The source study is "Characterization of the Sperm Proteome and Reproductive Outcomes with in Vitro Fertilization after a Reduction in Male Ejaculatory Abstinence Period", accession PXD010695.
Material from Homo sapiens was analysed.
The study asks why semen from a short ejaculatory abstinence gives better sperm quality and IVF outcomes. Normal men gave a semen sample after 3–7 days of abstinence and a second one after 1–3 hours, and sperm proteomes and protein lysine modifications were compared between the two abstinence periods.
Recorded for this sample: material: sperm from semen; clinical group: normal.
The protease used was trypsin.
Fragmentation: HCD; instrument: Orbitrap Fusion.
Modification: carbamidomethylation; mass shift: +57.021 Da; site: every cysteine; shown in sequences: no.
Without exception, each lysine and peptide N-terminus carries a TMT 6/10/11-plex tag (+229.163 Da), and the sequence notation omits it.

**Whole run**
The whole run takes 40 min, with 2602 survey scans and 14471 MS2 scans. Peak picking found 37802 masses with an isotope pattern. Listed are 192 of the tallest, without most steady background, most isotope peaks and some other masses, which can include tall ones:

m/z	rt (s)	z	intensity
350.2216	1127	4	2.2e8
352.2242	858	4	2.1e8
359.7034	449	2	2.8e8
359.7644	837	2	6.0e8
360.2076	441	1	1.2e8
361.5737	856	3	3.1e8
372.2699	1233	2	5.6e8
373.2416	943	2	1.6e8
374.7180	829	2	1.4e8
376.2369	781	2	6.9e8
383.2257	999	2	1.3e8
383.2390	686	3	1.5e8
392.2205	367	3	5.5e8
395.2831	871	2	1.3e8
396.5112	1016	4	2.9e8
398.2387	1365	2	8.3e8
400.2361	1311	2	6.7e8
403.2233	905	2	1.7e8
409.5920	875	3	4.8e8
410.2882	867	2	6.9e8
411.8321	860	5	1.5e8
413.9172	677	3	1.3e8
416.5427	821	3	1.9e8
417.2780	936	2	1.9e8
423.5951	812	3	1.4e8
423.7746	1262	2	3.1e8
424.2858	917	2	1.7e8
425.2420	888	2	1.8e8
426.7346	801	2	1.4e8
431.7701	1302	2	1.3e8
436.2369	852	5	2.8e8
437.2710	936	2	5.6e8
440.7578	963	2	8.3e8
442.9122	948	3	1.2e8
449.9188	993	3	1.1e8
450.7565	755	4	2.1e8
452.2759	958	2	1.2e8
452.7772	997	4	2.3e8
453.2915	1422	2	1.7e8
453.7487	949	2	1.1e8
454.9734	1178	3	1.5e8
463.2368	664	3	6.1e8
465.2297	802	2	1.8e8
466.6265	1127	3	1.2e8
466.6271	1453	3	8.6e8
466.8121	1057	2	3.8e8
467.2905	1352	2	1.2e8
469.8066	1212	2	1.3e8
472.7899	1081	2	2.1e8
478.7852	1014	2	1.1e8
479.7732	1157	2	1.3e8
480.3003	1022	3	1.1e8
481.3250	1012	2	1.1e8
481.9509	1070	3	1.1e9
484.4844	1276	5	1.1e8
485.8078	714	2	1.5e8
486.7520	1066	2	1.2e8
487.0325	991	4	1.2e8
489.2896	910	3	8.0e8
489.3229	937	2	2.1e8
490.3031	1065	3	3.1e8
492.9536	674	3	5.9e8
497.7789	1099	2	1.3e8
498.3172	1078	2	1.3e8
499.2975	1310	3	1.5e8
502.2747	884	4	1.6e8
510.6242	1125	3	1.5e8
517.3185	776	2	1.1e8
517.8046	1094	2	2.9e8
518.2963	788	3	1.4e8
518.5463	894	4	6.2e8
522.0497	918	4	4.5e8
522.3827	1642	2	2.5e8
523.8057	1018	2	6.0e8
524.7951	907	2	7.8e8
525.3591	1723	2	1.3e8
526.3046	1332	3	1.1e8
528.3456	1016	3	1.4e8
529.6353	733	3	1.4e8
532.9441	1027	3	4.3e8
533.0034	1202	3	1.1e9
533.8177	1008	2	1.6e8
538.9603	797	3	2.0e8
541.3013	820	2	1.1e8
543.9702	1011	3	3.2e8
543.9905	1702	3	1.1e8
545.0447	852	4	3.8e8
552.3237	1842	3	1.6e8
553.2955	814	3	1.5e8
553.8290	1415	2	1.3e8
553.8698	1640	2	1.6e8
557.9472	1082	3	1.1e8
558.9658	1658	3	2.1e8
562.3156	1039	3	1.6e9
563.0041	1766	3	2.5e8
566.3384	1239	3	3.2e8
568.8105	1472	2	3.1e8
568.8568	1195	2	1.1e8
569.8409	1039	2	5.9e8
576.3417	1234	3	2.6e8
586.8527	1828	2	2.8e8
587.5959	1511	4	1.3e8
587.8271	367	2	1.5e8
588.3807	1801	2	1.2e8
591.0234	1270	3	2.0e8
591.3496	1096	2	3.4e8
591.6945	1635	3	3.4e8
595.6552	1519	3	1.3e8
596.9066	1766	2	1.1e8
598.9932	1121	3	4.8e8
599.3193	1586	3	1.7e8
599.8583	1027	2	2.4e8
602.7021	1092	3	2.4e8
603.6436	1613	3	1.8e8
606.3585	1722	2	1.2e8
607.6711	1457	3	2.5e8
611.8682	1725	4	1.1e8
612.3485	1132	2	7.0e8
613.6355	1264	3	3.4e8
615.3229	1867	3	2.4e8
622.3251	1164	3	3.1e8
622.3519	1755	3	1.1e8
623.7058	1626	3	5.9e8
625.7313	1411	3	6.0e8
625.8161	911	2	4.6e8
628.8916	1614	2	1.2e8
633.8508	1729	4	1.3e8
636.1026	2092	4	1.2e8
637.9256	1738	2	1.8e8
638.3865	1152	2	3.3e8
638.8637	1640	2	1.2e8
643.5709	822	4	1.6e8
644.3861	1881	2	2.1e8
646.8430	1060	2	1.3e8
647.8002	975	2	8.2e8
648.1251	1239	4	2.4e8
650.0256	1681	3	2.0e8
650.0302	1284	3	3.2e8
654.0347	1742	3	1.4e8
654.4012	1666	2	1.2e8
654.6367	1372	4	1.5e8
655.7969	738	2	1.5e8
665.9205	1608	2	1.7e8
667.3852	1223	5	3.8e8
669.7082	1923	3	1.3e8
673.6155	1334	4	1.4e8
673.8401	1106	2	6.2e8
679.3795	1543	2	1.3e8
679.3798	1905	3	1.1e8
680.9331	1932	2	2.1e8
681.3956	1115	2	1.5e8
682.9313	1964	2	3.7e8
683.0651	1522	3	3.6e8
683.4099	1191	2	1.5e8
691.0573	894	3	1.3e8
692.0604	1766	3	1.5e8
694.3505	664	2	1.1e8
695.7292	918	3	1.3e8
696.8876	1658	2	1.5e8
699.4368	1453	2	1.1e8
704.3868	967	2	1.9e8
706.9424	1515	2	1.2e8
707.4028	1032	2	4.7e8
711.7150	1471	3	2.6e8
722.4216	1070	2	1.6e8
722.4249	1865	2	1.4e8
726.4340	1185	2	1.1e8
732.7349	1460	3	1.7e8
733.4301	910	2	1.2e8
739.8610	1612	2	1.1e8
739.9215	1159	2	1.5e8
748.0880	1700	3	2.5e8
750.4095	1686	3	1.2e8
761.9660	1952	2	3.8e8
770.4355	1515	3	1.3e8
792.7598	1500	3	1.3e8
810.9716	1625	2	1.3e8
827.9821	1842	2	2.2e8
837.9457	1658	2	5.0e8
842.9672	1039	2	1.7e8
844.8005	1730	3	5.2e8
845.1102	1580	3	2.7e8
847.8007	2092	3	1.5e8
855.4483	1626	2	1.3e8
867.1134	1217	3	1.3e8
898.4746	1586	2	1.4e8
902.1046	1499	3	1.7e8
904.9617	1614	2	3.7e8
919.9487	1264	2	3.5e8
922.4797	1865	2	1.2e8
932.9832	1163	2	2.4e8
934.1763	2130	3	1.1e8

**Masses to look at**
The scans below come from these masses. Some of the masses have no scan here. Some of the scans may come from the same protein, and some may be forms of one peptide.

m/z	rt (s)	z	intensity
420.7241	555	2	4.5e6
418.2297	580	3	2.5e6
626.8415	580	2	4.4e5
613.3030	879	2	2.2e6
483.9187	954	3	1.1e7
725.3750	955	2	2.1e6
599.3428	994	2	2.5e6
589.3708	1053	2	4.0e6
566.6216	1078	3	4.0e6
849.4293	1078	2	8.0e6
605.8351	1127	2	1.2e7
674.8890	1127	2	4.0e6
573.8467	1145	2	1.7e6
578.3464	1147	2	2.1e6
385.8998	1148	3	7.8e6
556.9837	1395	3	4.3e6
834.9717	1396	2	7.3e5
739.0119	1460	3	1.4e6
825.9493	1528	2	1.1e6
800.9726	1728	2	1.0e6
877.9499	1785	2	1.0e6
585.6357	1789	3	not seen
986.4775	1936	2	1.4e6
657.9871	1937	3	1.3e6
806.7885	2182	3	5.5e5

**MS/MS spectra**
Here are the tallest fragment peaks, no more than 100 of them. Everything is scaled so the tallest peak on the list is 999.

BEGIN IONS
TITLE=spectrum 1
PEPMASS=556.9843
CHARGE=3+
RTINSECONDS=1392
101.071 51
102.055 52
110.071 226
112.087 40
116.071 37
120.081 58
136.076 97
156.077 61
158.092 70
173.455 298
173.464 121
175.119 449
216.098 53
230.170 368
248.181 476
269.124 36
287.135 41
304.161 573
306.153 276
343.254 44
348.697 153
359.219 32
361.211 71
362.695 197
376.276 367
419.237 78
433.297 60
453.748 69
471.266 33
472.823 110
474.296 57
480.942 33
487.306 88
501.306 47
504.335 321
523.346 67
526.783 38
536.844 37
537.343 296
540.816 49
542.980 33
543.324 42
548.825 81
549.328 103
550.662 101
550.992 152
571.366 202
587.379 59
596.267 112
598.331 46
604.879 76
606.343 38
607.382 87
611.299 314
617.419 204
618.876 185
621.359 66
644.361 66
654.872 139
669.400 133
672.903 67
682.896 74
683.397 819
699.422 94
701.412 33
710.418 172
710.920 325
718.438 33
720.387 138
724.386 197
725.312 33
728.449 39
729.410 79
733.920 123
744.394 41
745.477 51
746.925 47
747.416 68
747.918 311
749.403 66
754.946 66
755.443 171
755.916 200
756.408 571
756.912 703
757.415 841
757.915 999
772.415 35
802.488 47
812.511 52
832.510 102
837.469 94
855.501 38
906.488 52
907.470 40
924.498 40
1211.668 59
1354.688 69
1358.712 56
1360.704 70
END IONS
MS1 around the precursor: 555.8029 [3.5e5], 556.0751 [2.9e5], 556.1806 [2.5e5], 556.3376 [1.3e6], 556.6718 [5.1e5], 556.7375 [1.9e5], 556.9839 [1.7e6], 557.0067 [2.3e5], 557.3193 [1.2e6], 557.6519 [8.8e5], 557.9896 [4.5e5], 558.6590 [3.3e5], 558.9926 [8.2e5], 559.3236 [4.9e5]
Best candidate: MLLKEYEER
Confidence: confident
From: EF-hand domain-containing family member B (EFHB, Q8N7U6)
Peak assignments: imm. E at 102.055, imm. R-NH3 at 112.087, imm. Y at 136.076, y1-NH3 at 158.092, y1 at 175.119, whole tag at 230.170, y2-NH3 at 287.135, y2 at 304.161, b1 at 361.211, b4^2+ at 472.823, b2 at 474.296, b5^2+ at 537.343, b3 at 587.379, y4 at 596.267, y7^2+ at 598.331, b6^2+ at 618.876, y8^2+ at 654.872, b7^2+ at 683.397, y5 at 725.312, b8^2+ at 747.918

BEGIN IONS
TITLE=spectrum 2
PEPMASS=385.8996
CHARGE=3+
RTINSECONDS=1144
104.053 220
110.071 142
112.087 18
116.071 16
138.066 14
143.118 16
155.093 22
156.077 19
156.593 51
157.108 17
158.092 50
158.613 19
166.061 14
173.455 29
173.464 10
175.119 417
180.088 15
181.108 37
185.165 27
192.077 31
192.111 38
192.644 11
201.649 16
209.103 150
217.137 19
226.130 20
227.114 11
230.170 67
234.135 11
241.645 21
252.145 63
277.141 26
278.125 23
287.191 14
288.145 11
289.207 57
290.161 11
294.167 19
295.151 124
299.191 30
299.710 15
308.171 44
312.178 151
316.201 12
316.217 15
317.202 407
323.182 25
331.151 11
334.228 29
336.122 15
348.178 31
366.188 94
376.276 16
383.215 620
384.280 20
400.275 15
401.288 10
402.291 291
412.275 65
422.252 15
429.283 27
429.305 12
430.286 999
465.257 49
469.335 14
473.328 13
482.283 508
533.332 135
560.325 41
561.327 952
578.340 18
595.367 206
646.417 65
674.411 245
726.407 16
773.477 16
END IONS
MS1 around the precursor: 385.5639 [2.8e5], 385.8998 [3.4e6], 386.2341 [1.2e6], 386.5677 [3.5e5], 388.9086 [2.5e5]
Best candidate: SIMLVAHR
Confidence: confident
From: Atrial natriuretic peptide receptor 3 (NPR3, P17342)
Peak assignments: imm. M at 104.053, imm. H at 110.071, imm. R-NH3 at 112.087, y2^2+ at 156.593, y1-H2O at 157.108, y1-NH3 at 158.092, y1 at 175.119, AH-CO internal at 181.108, y3^2+ at 192.111, AH internal at 209.103, whole tag at 230.170, y4^2+ at 241.645, a1 at 289.207, y2-H2O at 294.167, y2-NH3 at 295.151, VAH internal at 308.171, y2 at 312.178, b1 at 317.202, y3-NH3 at 366.188, y3 at 383.215, a2 at 402.291, b2-H2O at 412.275, b2 at 430.286, y4-NH3 at 465.257, y4 at 482.283, a3 at 533.332, b3 at 561.327, y5-NH3 at 578.340, y5 at 595.367, a4 at 646.417, b4 at 674.411, y6 at 726.407, b5 at 773.477

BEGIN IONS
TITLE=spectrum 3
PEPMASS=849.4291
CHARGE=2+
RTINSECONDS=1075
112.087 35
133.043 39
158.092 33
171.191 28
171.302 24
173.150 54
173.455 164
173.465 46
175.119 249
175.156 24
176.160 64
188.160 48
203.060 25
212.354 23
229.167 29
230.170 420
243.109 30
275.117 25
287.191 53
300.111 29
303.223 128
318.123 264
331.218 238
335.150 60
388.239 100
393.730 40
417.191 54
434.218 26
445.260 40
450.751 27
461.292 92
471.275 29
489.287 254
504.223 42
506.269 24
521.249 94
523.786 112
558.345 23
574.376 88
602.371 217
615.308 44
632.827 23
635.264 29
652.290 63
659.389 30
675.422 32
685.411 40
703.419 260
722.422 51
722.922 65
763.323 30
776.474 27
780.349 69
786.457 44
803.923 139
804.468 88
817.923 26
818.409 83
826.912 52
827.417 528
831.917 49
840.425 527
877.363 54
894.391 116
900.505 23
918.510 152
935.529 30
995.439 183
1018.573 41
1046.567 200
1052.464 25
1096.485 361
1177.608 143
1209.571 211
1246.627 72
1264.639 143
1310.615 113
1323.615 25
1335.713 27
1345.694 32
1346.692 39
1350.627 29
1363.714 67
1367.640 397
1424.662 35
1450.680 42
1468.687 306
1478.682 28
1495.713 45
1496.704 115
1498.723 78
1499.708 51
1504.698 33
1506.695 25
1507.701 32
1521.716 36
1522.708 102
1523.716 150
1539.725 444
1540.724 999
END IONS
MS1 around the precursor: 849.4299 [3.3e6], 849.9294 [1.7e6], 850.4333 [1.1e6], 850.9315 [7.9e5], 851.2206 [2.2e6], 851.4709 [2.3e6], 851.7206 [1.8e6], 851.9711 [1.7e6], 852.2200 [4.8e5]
Best candidate: TGTLTTNQMSVCR
Confidence: confident
From: Sarcoplasmic/endoplasmic reticulum calcium ATPase 3 (ATP2A3, Q93084) (or a close relative)
Peak assignments: imm. R-NH3 at 112.087, imm. C(cam) at 133.043, y1-NH3 at 158.092, y1 at 175.119, whole tag at 230.170, NQ internal at 243.109, a1 at 303.223, y2-NH3 at 318.123, b1 at 331.218, y2 at 335.150, b2 at 388.239, y3-NH3 at 417.191, y3 at 434.218, a3 at 461.292, b3-H2O at 471.275, b3 at 489.287, y4-NH3 at 504.223, y4 at 521.249, a4 at 574.376, b4 at 602.371, y5-NH3 at 635.264, y5 at 652.290, a5 at 675.422, b5-H2O at 685.411, b5 at 703.419, y6-NH3 at 763.323, a6 at 776.474, y6 at 780.349, b6-H2O at 786.457, b6 at 804.468, parent-H2O^2+ at 840.425, y7-NH3 at 877.363, y7 at 894.391, b7-H2O at 900.505, b7 at 918.510, y8 at 995.439, a8 at 1018.573, b8 at 1046.567, y9 at 1096.485, b9 at 1177.608, y10 at 1209.571, b10-H2O at 1246.627, b10 at 1264.639, y11 at 1310.615, a11 at 1335.713, b11-H2O at 1345.694, b11-NH3 at 1346.692, b11 at 1363.714, y12 at 1367.640

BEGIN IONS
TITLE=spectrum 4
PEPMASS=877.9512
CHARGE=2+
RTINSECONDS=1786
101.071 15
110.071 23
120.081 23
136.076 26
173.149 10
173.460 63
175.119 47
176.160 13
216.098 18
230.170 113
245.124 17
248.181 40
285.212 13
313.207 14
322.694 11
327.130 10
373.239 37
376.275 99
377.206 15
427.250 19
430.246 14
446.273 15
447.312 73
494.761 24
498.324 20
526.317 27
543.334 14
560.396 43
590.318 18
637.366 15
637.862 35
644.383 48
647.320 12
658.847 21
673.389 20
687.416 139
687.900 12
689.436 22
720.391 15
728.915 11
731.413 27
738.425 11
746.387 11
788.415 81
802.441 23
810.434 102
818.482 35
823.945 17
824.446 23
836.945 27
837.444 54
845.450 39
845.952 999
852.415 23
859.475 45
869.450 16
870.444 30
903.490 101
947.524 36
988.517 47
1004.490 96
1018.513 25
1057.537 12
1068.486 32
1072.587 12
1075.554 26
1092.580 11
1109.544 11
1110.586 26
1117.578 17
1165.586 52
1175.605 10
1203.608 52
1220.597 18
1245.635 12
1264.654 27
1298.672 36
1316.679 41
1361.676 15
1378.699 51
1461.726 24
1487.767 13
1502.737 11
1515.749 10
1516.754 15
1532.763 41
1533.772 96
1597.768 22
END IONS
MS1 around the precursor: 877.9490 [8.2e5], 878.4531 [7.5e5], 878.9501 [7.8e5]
Best candidate: M(ox)NVFDTDLQALSR
Confidence: confident
From: Sarcoplasmic/endoplasmic reticulum calcium ATPase 3 (ATP2A3, Q93084)
Peak assignments: imm. Q at 101.071, imm. F at 120.081, y1 at 175.119, whole tag at 230.170, y2-NH3 at 245.124, b1 at 377.206, b2-CH4SO at 427.250, y4 at 446.273, b3-CH4SO at 526.317, b3 at 590.318, b4-CH4SO at 673.389, y6 at 687.416, b5-CH4SO at 788.415, y7 at 802.441, parent-CH4SO^2+ at 845.952, b5 at 852.415, y8 at 903.490, b7-CH4SO at 1004.490, y9 at 1018.513, b7 at 1068.486, b8-CH4SO at 1117.578, y10 at 1165.586, b9-CH4SO at 1245.635, y11 at 1264.654, y12-NH3 at 1361.676, y12 at 1378.699

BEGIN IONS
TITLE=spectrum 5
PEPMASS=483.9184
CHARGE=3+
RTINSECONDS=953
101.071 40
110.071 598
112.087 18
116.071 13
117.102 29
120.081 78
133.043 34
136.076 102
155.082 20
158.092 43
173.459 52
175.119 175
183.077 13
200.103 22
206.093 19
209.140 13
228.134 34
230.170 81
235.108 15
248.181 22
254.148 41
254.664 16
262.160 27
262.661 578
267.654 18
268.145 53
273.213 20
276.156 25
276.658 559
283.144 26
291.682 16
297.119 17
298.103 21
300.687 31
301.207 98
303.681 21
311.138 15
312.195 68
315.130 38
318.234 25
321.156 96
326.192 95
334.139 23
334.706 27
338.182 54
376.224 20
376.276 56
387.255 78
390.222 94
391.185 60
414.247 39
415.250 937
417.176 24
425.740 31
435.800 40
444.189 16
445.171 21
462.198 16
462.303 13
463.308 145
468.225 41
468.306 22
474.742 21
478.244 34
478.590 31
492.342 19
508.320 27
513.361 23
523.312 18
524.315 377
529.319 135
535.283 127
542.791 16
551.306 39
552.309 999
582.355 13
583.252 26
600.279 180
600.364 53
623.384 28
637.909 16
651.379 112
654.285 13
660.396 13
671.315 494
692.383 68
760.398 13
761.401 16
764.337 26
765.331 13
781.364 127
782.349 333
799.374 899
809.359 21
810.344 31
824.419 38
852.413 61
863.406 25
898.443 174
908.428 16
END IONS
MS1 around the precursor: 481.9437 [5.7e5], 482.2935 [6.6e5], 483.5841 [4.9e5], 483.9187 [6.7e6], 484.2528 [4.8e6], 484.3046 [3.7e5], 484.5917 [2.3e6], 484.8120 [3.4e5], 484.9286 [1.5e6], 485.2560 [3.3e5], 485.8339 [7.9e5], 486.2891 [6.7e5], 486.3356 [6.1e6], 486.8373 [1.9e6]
Best candidate: ANHVQADFYR
Confidence: confident
From: Cilia- and flagella-associated protein 90 (CFAP90, A4QMS7)
Peak assignments: imm. Q at 101.071, imm. H at 110.071, imm. R-NH3 at 112.087, imm. F at 120.081, imm. Y at 136.076, y1-NH3 at 158.092, y1 at 175.119, QA internal at 200.103, VQ internal at 228.134, whole tag at 230.170, b3-H2O^2+ at 267.654, b3-NH3^2+ at 268.145, a1 at 273.213, b3^2+ at 276.658, FY-CO internal at 283.144, b1 at 301.207, FY internal at 311.138, QAD internal at 315.130, y2-NH3 at 321.156, b4^2+ at 326.192, ADF internal at 334.139, y2 at 338.182, a2 at 387.255, b5^2+ at 390.222, y6-H2O^2+ at 391.185, b2 at 415.250, b6^2+ at 425.740, QADF internal at 462.198, y3-NH3 at 468.225, b7-NH3^2+ at 474.742, parent-NH3^3+ at 478.244, a3 at 524.315, b3-NH3 at 535.283, b3 at 552.309, y4-NH3 at 583.252, y4 at 600.279, a4 at 623.384, b4 at 651.379, y5-NH3 at 654.285, y5 at 671.315, y6-H2O at 781.364, y6-NH3 at 782.349, y6 at 799.374, y7 at 898.443
Probably co-isolated: ALDYCHSK (3+), giving y1 at 376.276, y2 at 463.308, b3 at 529.319, y3 at 600.364, b4 at 692.383, y4 at 760.398, b5 at 852.413

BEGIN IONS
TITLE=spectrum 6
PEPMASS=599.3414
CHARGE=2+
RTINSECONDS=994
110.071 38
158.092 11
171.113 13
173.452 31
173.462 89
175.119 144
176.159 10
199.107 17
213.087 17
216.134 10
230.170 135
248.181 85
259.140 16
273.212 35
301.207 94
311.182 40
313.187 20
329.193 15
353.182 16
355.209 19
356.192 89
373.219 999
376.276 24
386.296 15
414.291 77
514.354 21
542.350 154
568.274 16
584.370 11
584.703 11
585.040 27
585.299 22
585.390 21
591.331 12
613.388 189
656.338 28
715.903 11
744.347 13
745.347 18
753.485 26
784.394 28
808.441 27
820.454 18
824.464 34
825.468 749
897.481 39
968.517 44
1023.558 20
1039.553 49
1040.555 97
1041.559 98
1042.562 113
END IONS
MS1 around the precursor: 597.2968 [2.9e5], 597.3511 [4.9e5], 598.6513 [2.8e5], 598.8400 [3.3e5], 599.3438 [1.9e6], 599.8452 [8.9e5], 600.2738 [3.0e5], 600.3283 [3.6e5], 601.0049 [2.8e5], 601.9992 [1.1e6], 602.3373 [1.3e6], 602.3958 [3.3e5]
Best candidate: ALQAPDPTR
Confidence: confident
From: Iron-sulfur cluster co-chaperone protein HscB (HSCB, Q8IWL3)
Peak assignments: y1-NH3 at 158.092, PT-CO internal at 171.113, y1 at 175.119, PT internal at 199.107, PD internal at 213.087, whole tag at 230.170, y2-NH3 at 259.140, a1 at 273.212, b1 at 301.207, LQA internal at 313.187, y3-H2O at 355.209, y3-NH3 at 356.192, y3 at 373.219, a2 at 386.296, b2 at 414.291, a3 at 514.354, b3 at 542.350, y5-NH3 at 568.274, y5 at 585.299, a4 at 585.390, b4 at 613.388, y6 at 656.338, y7 at 784.394, b6-NH3 at 808.441, b6 at 825.468, y8 at 897.481, b8 at 1023.558

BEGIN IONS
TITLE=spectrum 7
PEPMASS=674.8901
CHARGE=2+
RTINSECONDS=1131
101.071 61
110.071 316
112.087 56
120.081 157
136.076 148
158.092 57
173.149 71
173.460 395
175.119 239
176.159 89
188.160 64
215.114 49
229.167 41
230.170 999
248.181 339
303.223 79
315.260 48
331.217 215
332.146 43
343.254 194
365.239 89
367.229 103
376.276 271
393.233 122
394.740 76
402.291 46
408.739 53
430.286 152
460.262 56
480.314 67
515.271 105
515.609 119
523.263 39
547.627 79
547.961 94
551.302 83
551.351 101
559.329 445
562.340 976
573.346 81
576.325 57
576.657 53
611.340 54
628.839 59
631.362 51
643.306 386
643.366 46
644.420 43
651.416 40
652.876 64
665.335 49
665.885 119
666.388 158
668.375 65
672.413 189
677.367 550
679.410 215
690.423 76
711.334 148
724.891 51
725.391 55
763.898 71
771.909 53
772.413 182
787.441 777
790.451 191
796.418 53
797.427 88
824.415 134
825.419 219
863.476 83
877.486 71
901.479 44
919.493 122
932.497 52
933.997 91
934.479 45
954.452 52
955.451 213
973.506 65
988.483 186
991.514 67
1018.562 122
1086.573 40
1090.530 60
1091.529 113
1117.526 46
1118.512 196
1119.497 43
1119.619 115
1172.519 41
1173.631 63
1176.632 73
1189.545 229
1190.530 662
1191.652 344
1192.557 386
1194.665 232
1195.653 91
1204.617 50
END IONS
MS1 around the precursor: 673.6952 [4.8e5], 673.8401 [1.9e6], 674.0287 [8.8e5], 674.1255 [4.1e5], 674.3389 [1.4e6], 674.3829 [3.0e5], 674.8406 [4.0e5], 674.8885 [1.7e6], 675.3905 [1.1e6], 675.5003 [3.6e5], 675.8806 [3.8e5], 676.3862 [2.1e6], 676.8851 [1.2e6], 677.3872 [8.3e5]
Best candidate: TVEIN(deam)GEK
Confidence: confident
From: Ras-related protein Rab-35 (RAB35, Q15286) (or a close relative)
Peak assignments: whole tag at 230.170, a1 at 303.223, b1 at 331.217, y1 at 376.276, a2 at 402.291, b2 at 430.286, b3 at 559.329, y3 at 562.340, a4 at 644.420, parent-H2O^2+ at 665.885, parent-H2O^2+ M+1 at 666.388, b4 at 672.413, y4 at 677.367, b5 at 787.441, y5 at 790.451, y6-H2O at 901.479, y6 at 919.493, b7 at 973.506, y7 at 1018.562

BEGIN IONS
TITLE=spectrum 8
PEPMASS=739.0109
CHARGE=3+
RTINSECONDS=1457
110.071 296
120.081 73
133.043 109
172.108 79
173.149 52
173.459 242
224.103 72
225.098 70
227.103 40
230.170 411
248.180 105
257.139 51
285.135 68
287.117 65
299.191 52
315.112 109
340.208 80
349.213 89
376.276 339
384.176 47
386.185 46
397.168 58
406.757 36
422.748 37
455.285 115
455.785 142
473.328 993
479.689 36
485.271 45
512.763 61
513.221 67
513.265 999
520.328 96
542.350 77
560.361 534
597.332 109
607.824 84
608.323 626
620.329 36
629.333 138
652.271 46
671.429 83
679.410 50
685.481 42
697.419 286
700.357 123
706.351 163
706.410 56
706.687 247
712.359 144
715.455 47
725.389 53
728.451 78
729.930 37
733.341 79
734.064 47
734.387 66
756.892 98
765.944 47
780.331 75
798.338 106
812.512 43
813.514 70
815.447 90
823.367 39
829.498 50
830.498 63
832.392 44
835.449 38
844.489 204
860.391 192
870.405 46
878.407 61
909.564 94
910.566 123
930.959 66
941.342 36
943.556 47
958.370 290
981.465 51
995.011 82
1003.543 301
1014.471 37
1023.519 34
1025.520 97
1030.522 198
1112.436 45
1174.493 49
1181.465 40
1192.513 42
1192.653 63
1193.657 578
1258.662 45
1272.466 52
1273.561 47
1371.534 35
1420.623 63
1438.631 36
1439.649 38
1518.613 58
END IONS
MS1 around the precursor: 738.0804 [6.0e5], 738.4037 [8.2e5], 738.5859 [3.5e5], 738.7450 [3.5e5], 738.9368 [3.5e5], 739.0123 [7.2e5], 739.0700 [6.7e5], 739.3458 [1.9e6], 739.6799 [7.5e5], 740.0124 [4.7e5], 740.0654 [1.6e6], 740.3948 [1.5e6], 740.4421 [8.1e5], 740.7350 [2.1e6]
Best candidate: S(ph)WSQCPGCVFHSPK
Confidence: confident
From: Protein FAM170A (FAM170A, A1A519)
Peak assignments: imm. H at 110.071, imm. F at 120.081, imm. C(cam) at 133.043, whole tag at 230.170, CPG internal at 315.112, y4-H2O^2+ at 340.208, y4^2+ at 349.213, y1 at 376.276, b1 at 397.168, y5^2+ at 422.748, y2 at 473.328, b2-H3PO4 at 485.271, y3-H2O at 542.350, y3 at 560.361, y9-H2O^2+ at 620.329, y9^2+ at 629.333, b3-H2O at 652.271, y4-H2O at 679.410, y4 at 697.419, b4-H3PO4 at 700.357, parent-H3PO4^3+ at 706.351, parent-H3PO4^3+ M+1 at 706.687, parent-NH3^3+ at 733.341, b4-H2O at 780.331, b4 at 798.338, y5 at 844.489, b5-H3PO4 at 860.391, b5-NH3 at 941.342, y6 at 943.556, b5 at 958.370, b7-H3PO4 at 1014.471, b7 at 1112.436, b8-H3PO4 at 1174.493, b8 at 1272.466, b9-H3PO4 at 1273.561, b9 at 1371.534, b10-H3PO4 at 1420.623, b10 at 1518.613

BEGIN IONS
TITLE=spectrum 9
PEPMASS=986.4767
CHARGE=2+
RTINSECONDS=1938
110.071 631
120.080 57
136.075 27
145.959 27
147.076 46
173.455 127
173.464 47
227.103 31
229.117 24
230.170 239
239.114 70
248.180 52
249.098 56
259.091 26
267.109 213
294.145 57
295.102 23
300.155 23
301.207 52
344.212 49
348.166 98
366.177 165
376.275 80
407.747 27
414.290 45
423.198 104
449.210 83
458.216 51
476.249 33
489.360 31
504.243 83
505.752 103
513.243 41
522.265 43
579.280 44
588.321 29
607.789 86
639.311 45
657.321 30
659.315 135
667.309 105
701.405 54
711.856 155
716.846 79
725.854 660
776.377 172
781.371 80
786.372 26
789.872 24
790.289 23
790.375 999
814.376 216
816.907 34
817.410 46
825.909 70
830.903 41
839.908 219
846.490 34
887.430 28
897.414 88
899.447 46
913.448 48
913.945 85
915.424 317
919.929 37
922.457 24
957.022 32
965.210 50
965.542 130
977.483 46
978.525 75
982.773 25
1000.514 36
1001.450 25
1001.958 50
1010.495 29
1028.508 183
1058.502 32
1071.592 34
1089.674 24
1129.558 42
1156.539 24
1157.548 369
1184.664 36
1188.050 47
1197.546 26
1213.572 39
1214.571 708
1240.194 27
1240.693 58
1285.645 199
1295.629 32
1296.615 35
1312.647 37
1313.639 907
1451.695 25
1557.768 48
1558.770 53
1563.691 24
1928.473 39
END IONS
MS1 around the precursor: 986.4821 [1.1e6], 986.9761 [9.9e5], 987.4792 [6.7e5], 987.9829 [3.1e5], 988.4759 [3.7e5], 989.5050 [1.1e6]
Best candidate: NCYFTLEGVHEVFQ
Confidence: confident
From: Atrial natriuretic peptide receptor 3 (NPR3, P17342)
Peak assignments: imm. H at 110.071, imm. F at 120.080, imm. Y at 136.075, y1 at 147.076, EV internal at 229.117, whole tag at 230.170, HE-CO internal at 239.114, HE-H2O internal at 249.098, HE internal at 267.109, y2 at 294.145, LEG internal at 300.155, b1 at 344.212, VHE-H2O internal at 348.166, VHE internal at 366.177, EGVH internal at 423.198, a2 at 476.249, b2 at 504.243, HEVF internal at 513.243, a3 at 639.311, y5 at 659.315, b3 at 667.309, b10-H2O^2+ at 716.846, b10^2+ at 725.854, b11-H2O^2+ at 781.371, b11^2+ at 790.375, b4 at 814.376, b12-H2O^2+ at 830.903, b12^2+ at 839.908, a5 at 887.430, b5-H2O at 897.414, b13^2+ at 913.448, b13^2+ M+1 at 913.945, b5 at 915.424, a6 at 1000.514, b6-H2O at 1010.495, b6 at 1028.508, a7 at 1129.558, b7 at 1157.548, b8-NH3 at 1197.546, b8 at 1214.571, a9 at 1285.645, b9-H2O at 1295.629, b9-NH3 at 1296.615, b9 at 1313.639, y12-NH3 at 1451.695

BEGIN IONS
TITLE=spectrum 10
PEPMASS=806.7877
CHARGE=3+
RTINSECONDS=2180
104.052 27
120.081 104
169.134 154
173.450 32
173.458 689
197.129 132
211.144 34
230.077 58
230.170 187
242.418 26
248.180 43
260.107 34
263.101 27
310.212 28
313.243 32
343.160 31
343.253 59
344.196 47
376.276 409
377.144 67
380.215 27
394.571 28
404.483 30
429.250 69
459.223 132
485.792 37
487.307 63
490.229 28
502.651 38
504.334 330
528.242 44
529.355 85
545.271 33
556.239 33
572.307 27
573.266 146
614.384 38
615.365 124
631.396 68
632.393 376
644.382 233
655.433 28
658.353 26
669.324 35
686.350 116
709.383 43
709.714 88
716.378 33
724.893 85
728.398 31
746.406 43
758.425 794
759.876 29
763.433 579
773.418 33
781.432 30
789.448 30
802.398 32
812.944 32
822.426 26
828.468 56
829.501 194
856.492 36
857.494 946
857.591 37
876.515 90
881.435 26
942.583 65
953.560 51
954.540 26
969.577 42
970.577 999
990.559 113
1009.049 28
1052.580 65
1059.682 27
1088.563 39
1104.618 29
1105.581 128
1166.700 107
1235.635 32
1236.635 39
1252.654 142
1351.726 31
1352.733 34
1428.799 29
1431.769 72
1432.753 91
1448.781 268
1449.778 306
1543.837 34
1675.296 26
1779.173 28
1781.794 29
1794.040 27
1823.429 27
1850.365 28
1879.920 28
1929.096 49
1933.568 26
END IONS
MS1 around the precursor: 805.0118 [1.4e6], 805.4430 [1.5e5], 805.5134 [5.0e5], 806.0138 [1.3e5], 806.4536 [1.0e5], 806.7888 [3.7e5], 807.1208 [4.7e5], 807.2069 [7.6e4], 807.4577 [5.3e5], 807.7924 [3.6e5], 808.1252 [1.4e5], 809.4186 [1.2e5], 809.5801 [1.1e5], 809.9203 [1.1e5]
Best candidate: no confident match

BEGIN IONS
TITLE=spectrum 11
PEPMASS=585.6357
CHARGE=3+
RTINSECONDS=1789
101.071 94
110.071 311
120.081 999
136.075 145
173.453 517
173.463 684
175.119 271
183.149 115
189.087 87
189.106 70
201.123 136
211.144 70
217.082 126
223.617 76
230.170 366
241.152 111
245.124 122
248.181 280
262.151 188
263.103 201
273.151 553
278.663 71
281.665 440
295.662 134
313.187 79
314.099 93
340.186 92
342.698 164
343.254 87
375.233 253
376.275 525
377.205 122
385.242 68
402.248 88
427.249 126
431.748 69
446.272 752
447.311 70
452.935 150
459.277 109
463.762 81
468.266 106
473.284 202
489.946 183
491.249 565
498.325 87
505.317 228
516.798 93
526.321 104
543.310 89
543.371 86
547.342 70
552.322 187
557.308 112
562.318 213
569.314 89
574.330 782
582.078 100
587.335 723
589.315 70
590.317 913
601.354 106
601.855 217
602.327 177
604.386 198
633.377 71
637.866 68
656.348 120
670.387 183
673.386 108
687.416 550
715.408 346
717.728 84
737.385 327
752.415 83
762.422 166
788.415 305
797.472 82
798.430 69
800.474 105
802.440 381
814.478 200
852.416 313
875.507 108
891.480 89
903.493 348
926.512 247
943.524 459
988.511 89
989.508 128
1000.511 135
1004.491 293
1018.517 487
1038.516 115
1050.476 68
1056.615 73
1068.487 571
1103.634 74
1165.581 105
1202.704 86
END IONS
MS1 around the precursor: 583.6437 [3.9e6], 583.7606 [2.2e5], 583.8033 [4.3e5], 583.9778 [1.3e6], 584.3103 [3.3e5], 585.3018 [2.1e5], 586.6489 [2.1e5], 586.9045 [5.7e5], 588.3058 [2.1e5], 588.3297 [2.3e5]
The same neutral mass as scan 4, in a different charge state and at about the same time. The peaks in common include scan 4's b7, y1, y4, y6, y7, y8, y9 and y10.
Best candidate: M(ox)NVFDTDLQALSR
Confidence: confident
From: Sarcoplasmic/endoplasmic reticulum calcium ATPase 3 (ATP2A3, Q93084)
Peak assignments: imm. Q at 101.071, imm. F at 120.081, y1 at 175.119, DT-CO internal at 189.087, LS internal at 201.123, DT internal at 217.082, whole tag at 230.170, y2-NH3 at 245.124, y2 at 262.151, FD internal at 263.103, y5-H2O^2+ at 278.663, LQA internal at 313.187, y3 at 375.233, b1 at 377.205, b2-CH4SO at 427.249, y4 at 446.272, b2 at 491.249, b3-CH4SO at 526.321, y5-NH3 at 557.308, a3 at 562.318, y5 at 574.330, b3 at 590.317, y6-NH3 at 670.387, b4-CH4SO at 673.386, y6 at 687.416, b4 at 737.385, b5-CH4SO at 788.415, y7 at 802.440, b5 at 852.416, y8 at 903.493, y9-H2O at 1000.511, b7-CH4SO at 1004.491, y9 at 1018.517, b7-H2O at 1050.476, b7 at 1068.487, y10 at 1165.581

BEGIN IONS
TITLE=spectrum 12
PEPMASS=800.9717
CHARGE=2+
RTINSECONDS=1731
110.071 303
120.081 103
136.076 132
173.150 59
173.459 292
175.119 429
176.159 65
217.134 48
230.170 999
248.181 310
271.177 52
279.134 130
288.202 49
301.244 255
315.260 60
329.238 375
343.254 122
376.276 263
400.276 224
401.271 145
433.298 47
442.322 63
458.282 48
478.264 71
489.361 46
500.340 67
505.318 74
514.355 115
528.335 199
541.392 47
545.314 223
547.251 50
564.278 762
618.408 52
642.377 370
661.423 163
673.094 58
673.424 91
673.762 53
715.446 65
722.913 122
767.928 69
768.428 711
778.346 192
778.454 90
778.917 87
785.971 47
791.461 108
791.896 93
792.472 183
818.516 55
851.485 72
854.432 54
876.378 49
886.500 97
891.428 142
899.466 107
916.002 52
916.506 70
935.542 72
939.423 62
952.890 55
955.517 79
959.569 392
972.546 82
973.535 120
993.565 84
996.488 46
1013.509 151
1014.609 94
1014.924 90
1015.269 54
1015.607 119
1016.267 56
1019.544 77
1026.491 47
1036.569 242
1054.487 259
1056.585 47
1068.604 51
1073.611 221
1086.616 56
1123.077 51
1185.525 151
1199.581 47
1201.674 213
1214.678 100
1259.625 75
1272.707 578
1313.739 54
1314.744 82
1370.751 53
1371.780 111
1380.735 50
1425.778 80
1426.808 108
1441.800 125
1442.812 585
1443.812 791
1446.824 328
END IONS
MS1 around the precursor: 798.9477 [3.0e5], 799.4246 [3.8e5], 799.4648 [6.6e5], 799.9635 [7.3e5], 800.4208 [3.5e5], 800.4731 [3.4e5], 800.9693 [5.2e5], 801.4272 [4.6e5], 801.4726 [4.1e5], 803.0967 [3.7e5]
Best candidate: VAQNPFSIQVIR
Confidence: confident
From: Sucrase-isomaltase, intestinal (SI, P14410)
Peak assignments: imm. F at 120.081, y1 at 175.119, whole tag at 230.170, y2-NH3 at 271.177, y2 at 288.202, a1 at 301.244, b1 at 329.238, b2 at 400.276, a3 at 500.340, b3 at 528.335, b4 at 642.377, y6 at 715.446, b6 at 886.500, b7-H2O at 955.517, y8 at 959.569, b7 at 973.535, y9-NH3 at 1056.585, b8-H2O at 1068.604, y9 at 1073.611, b8 at 1086.616, y10 at 1201.674, b9 at 1214.678, y11 at 1272.707, b10 at 1313.739, b10 M+1 at 1314.744

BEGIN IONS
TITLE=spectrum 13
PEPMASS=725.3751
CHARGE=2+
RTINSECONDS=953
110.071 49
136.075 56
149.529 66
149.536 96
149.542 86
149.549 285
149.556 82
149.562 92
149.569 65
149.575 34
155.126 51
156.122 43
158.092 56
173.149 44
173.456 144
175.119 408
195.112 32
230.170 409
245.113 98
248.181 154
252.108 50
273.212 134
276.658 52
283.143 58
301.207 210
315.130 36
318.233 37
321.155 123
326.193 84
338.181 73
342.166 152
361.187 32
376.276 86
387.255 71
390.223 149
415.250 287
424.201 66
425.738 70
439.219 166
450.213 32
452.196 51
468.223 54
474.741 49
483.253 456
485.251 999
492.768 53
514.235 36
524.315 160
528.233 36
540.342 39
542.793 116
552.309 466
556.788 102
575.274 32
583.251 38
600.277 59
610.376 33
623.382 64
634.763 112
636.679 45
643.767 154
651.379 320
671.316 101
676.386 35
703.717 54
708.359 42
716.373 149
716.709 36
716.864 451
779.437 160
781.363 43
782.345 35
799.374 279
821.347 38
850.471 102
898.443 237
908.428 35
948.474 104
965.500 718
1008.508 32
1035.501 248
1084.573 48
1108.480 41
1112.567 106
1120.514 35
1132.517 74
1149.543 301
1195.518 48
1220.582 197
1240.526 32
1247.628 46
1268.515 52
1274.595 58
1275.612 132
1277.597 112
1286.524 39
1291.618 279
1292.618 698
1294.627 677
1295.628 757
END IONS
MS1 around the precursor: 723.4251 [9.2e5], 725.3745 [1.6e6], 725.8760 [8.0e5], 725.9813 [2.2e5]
The same neutral mass as scan 5, in a different charge state and at about the same time. The peaks in common include that scan's b5^2+, b6^2+, y1, y2, y4, y5, y6 and y7.
Best candidate: ANHVQADFYR
Confidence: confident
From: Cilia- and flagella-associated protein 90 (CFAP90, A4QMS7)
Peak assignments: imm. H at 110.071, imm. Y at 136.075, y1-NH3 at 158.092, y1 at 175.119, whole tag at 230.170, NH internal at 252.108, a1 at 273.212, b1 at 301.207, QAD internal at 315.130, y2-NH3 at 321.155, y2 at 338.181, a2 at 387.255, b5^2+ at 390.223, b2 at 415.250, b6^2+ at 425.738, y3-NH3 at 468.223, b7-NH3^2+ at 474.741, b7^2+ at 483.253, y3 at 485.251, a3 at 524.315, b3 at 552.309, b8^2+ at 556.788, y9^2+ at 575.274, y4-NH3 at 583.251, y4 at 600.277, a4 at 623.382, b4 at 651.379, y5 at 671.316, parent-H2O^2+ at 716.373, parent-NH3^2+ at 716.864, b5 at 779.437, y6-H2O at 781.363, y6-NH3 at 782.345, y6 at 799.374, b6 at 850.471, y7 at 898.443, b7-NH3 at 948.474, b7 at 965.500, y8 at 1035.501, a8 at 1084.573, b8 at 1112.567, y9-NH3 at 1132.517, y9 at 1149.543

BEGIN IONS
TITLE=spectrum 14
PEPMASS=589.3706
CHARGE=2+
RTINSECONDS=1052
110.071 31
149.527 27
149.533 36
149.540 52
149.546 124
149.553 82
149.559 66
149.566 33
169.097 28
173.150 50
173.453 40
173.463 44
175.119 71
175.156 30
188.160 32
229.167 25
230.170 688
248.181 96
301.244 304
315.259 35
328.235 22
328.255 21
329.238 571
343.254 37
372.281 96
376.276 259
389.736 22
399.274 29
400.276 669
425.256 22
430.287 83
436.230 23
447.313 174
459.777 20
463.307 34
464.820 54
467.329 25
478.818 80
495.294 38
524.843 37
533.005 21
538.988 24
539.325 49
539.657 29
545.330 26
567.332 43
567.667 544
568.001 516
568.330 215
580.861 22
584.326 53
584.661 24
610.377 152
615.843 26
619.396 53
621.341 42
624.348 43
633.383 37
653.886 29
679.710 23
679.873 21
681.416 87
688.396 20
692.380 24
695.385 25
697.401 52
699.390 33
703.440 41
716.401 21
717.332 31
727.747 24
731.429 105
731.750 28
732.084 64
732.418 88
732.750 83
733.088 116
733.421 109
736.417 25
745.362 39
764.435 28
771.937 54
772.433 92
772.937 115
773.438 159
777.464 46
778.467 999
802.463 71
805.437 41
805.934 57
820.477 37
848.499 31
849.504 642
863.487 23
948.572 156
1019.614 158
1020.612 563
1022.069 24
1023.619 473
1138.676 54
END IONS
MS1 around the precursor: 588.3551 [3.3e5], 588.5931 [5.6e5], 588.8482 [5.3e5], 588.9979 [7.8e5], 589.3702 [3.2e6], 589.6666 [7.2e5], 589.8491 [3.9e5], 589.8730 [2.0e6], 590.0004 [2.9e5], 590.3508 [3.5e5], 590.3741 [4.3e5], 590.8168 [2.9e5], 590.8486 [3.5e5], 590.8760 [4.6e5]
Best candidate: VAPAYAK
Confidence: confident
From: Atrial natriuretic peptide receptor 3 (NPR3, P17342)
Peak assignments: whole tag at 230.170, a1 at 301.244, b1 at 329.238, a2 at 372.281, y1 at 376.276, y5^2+ at 389.736, b2 at 400.276, y6^2+ at 425.256, y2-NH3 at 430.287, y2 at 447.313, parent-NH3^2+ at 580.861, y3 at 610.377, y4 at 681.416, b5 at 731.429, y5 at 778.467, b6 at 802.463, y6 at 849.504

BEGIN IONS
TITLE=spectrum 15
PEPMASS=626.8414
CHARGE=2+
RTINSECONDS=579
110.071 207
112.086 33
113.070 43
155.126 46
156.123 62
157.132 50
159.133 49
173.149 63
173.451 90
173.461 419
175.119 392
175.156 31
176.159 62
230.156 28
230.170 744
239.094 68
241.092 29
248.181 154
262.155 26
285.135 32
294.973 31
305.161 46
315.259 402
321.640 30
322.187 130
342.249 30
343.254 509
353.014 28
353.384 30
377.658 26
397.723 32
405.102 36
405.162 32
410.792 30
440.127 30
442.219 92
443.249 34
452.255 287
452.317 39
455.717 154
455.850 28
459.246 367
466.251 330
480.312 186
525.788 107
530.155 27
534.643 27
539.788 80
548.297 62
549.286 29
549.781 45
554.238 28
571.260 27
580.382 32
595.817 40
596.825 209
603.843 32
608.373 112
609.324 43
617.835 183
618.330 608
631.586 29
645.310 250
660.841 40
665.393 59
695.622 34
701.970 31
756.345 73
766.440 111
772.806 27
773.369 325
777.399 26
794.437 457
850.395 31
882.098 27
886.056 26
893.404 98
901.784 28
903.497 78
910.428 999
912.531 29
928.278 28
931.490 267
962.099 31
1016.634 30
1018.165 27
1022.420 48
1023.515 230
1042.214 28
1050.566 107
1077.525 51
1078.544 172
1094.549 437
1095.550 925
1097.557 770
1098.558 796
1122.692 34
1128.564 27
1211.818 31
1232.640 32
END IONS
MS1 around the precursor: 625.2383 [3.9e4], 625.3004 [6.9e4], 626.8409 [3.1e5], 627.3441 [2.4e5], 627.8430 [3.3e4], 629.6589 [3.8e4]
Best candidate: IHQGEHFR
Confidence: confident
From: Ubiquitin carboxyl-terminal hydrolase 7 (USP7, Q93009)
Peak assignments: imm. H at 110.071, imm. R-NH3 at 112.086, y1 at 175.119, whole tag at 230.170, HF internal at 285.135, y2-NH3 at 305.161, a1 at 315.259, y2 at 322.187, b1 at 343.254, b5^2+ at 397.723, y3-NH3 at 442.219, a2 at 452.317, y7^2+ at 455.717, y3 at 459.246, b6^2+ at 466.251, b2 at 480.312, b7^2+ at 539.788, y4-NH3 at 571.260, a3 at 580.382, b3 at 608.373, parent-H2O^2+ at 617.835, parent-NH3^2+ at 618.330, y5 at 645.310, b4 at 665.393, y6-NH3 at 756.345, a5 at 766.440, y6 at 773.369, b5 at 794.437, y7-NH3 at 893.404, a6 at 903.497, y7 at 910.428, b6 at 931.490

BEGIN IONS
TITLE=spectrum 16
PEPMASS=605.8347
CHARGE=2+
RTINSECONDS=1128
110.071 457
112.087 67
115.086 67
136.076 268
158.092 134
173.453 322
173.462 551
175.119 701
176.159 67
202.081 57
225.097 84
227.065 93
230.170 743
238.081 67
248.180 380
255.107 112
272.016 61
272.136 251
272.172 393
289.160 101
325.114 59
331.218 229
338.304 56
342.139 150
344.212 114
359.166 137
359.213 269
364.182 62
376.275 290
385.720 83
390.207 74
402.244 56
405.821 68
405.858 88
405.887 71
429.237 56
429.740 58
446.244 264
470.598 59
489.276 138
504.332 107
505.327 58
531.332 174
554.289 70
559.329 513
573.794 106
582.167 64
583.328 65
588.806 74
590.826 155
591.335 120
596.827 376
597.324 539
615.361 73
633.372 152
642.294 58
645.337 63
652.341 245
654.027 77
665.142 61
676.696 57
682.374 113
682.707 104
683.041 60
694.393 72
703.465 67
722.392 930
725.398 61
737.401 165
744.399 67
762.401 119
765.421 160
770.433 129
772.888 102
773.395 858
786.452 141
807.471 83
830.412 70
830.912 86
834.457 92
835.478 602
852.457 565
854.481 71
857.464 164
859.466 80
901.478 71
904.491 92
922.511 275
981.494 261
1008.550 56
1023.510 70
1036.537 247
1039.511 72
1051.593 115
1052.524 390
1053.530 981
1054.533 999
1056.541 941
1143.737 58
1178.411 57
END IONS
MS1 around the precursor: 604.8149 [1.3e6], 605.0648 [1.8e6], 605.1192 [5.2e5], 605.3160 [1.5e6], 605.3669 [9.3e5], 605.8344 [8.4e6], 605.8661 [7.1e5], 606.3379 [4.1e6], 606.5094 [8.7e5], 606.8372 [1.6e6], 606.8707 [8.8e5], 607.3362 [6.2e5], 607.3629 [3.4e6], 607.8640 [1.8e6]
Best candidate: ESIYLSNR
Confidence: confident
From: EF-hand domain-containing family member B (EFHB, Q8N7U6)
Peak assignments: imm. R-NH3 at 112.087, imm. Y at 136.076, y1-NH3 at 158.092, y1 at 175.119, whole tag at 230.170, y2-NH3 at 272.136, y2 at 289.160, a1 at 331.218, y3-NH3 at 359.166, b1 at 359.213, b2 at 446.244, y4 at 489.276, a3 at 531.332, b3 at 559.329, parent-H2O^2+ at 596.827, parent-NH3^2+ at 597.324, y5 at 652.341, a4 at 694.393, b4 at 722.392, y6 at 765.421, b5 at 835.478, y7 at 852.457, b6-H2O at 904.491, b6 at 922.511

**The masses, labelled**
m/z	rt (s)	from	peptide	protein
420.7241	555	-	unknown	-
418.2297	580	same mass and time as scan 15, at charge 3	IHQGEHFR	USP7
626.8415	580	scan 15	IHQGEHFR	USP7
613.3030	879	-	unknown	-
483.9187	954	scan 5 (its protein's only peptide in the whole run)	ANHVQADFYR	CFAP90 (rests on one peptide)
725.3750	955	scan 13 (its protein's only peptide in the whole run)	ANHVQADFYR	CFAP90 (rests on one peptide)
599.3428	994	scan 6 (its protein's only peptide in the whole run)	ALQAPDPTR	HSCB (rests on one peptide)
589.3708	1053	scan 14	VAPAYAK	NPR3
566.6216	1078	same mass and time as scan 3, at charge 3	TGTLTTNQMSVCR	ATP2A3 (or a close relative)
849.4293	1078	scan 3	TGTLTTNQMSVCR	ATP2A3 (or a close relative)
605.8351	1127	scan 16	ESIYLSNR	EFHB
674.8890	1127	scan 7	TVEIN(deam)GEK	RAB35 (or a close relative)
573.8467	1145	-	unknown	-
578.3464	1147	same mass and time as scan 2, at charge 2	SIMLVAHR	NPR3
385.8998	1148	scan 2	SIMLVAHR	NPR3
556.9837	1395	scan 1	MLLKEYEER	EFHB
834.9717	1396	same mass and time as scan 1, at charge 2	MLLKEYEER	EFHB
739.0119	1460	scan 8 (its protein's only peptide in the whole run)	S(ph)WSQCPGCVFHSPK	FAM170A (rests on one peptide)
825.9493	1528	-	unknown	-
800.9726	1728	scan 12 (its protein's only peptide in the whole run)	VAQNPFSIQVIR	SI (rests on one peptide)
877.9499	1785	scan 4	M(ox)NVFDTDLQALSR	ATP2A3
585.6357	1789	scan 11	M(ox)NVFDTDLQALSR	ATP2A3
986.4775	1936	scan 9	NCYFTLEGVHEVFQ	NPR3
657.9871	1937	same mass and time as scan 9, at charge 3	NCYFTLEGVHEVFQ	NPR3
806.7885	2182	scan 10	unknown	-

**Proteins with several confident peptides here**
- Scans 1 and 16: 2 peptides of EF-hand domain-containing family member B (EFHB, Q8N7U6). These scans cover residues 354-361 and 632-640 of its 833 residues.
- Scans 2, 9 and 14: 3 peptides of Atrial natriuretic peptide receptor 3 (NPR3, P17342). These scans cover residues 177-183, 212-225 and 269-276 of its 541 residues.
- Scans 3, 4 and 11: 2 peptides of Sarcoplasmic/endoplasmic reticulum calcium ATPase 3 (ATP2A3, Q93084). These scans cover residues 353-365 and 452-464 of its 999 residues. 1 of the peptides could also come from a close relative.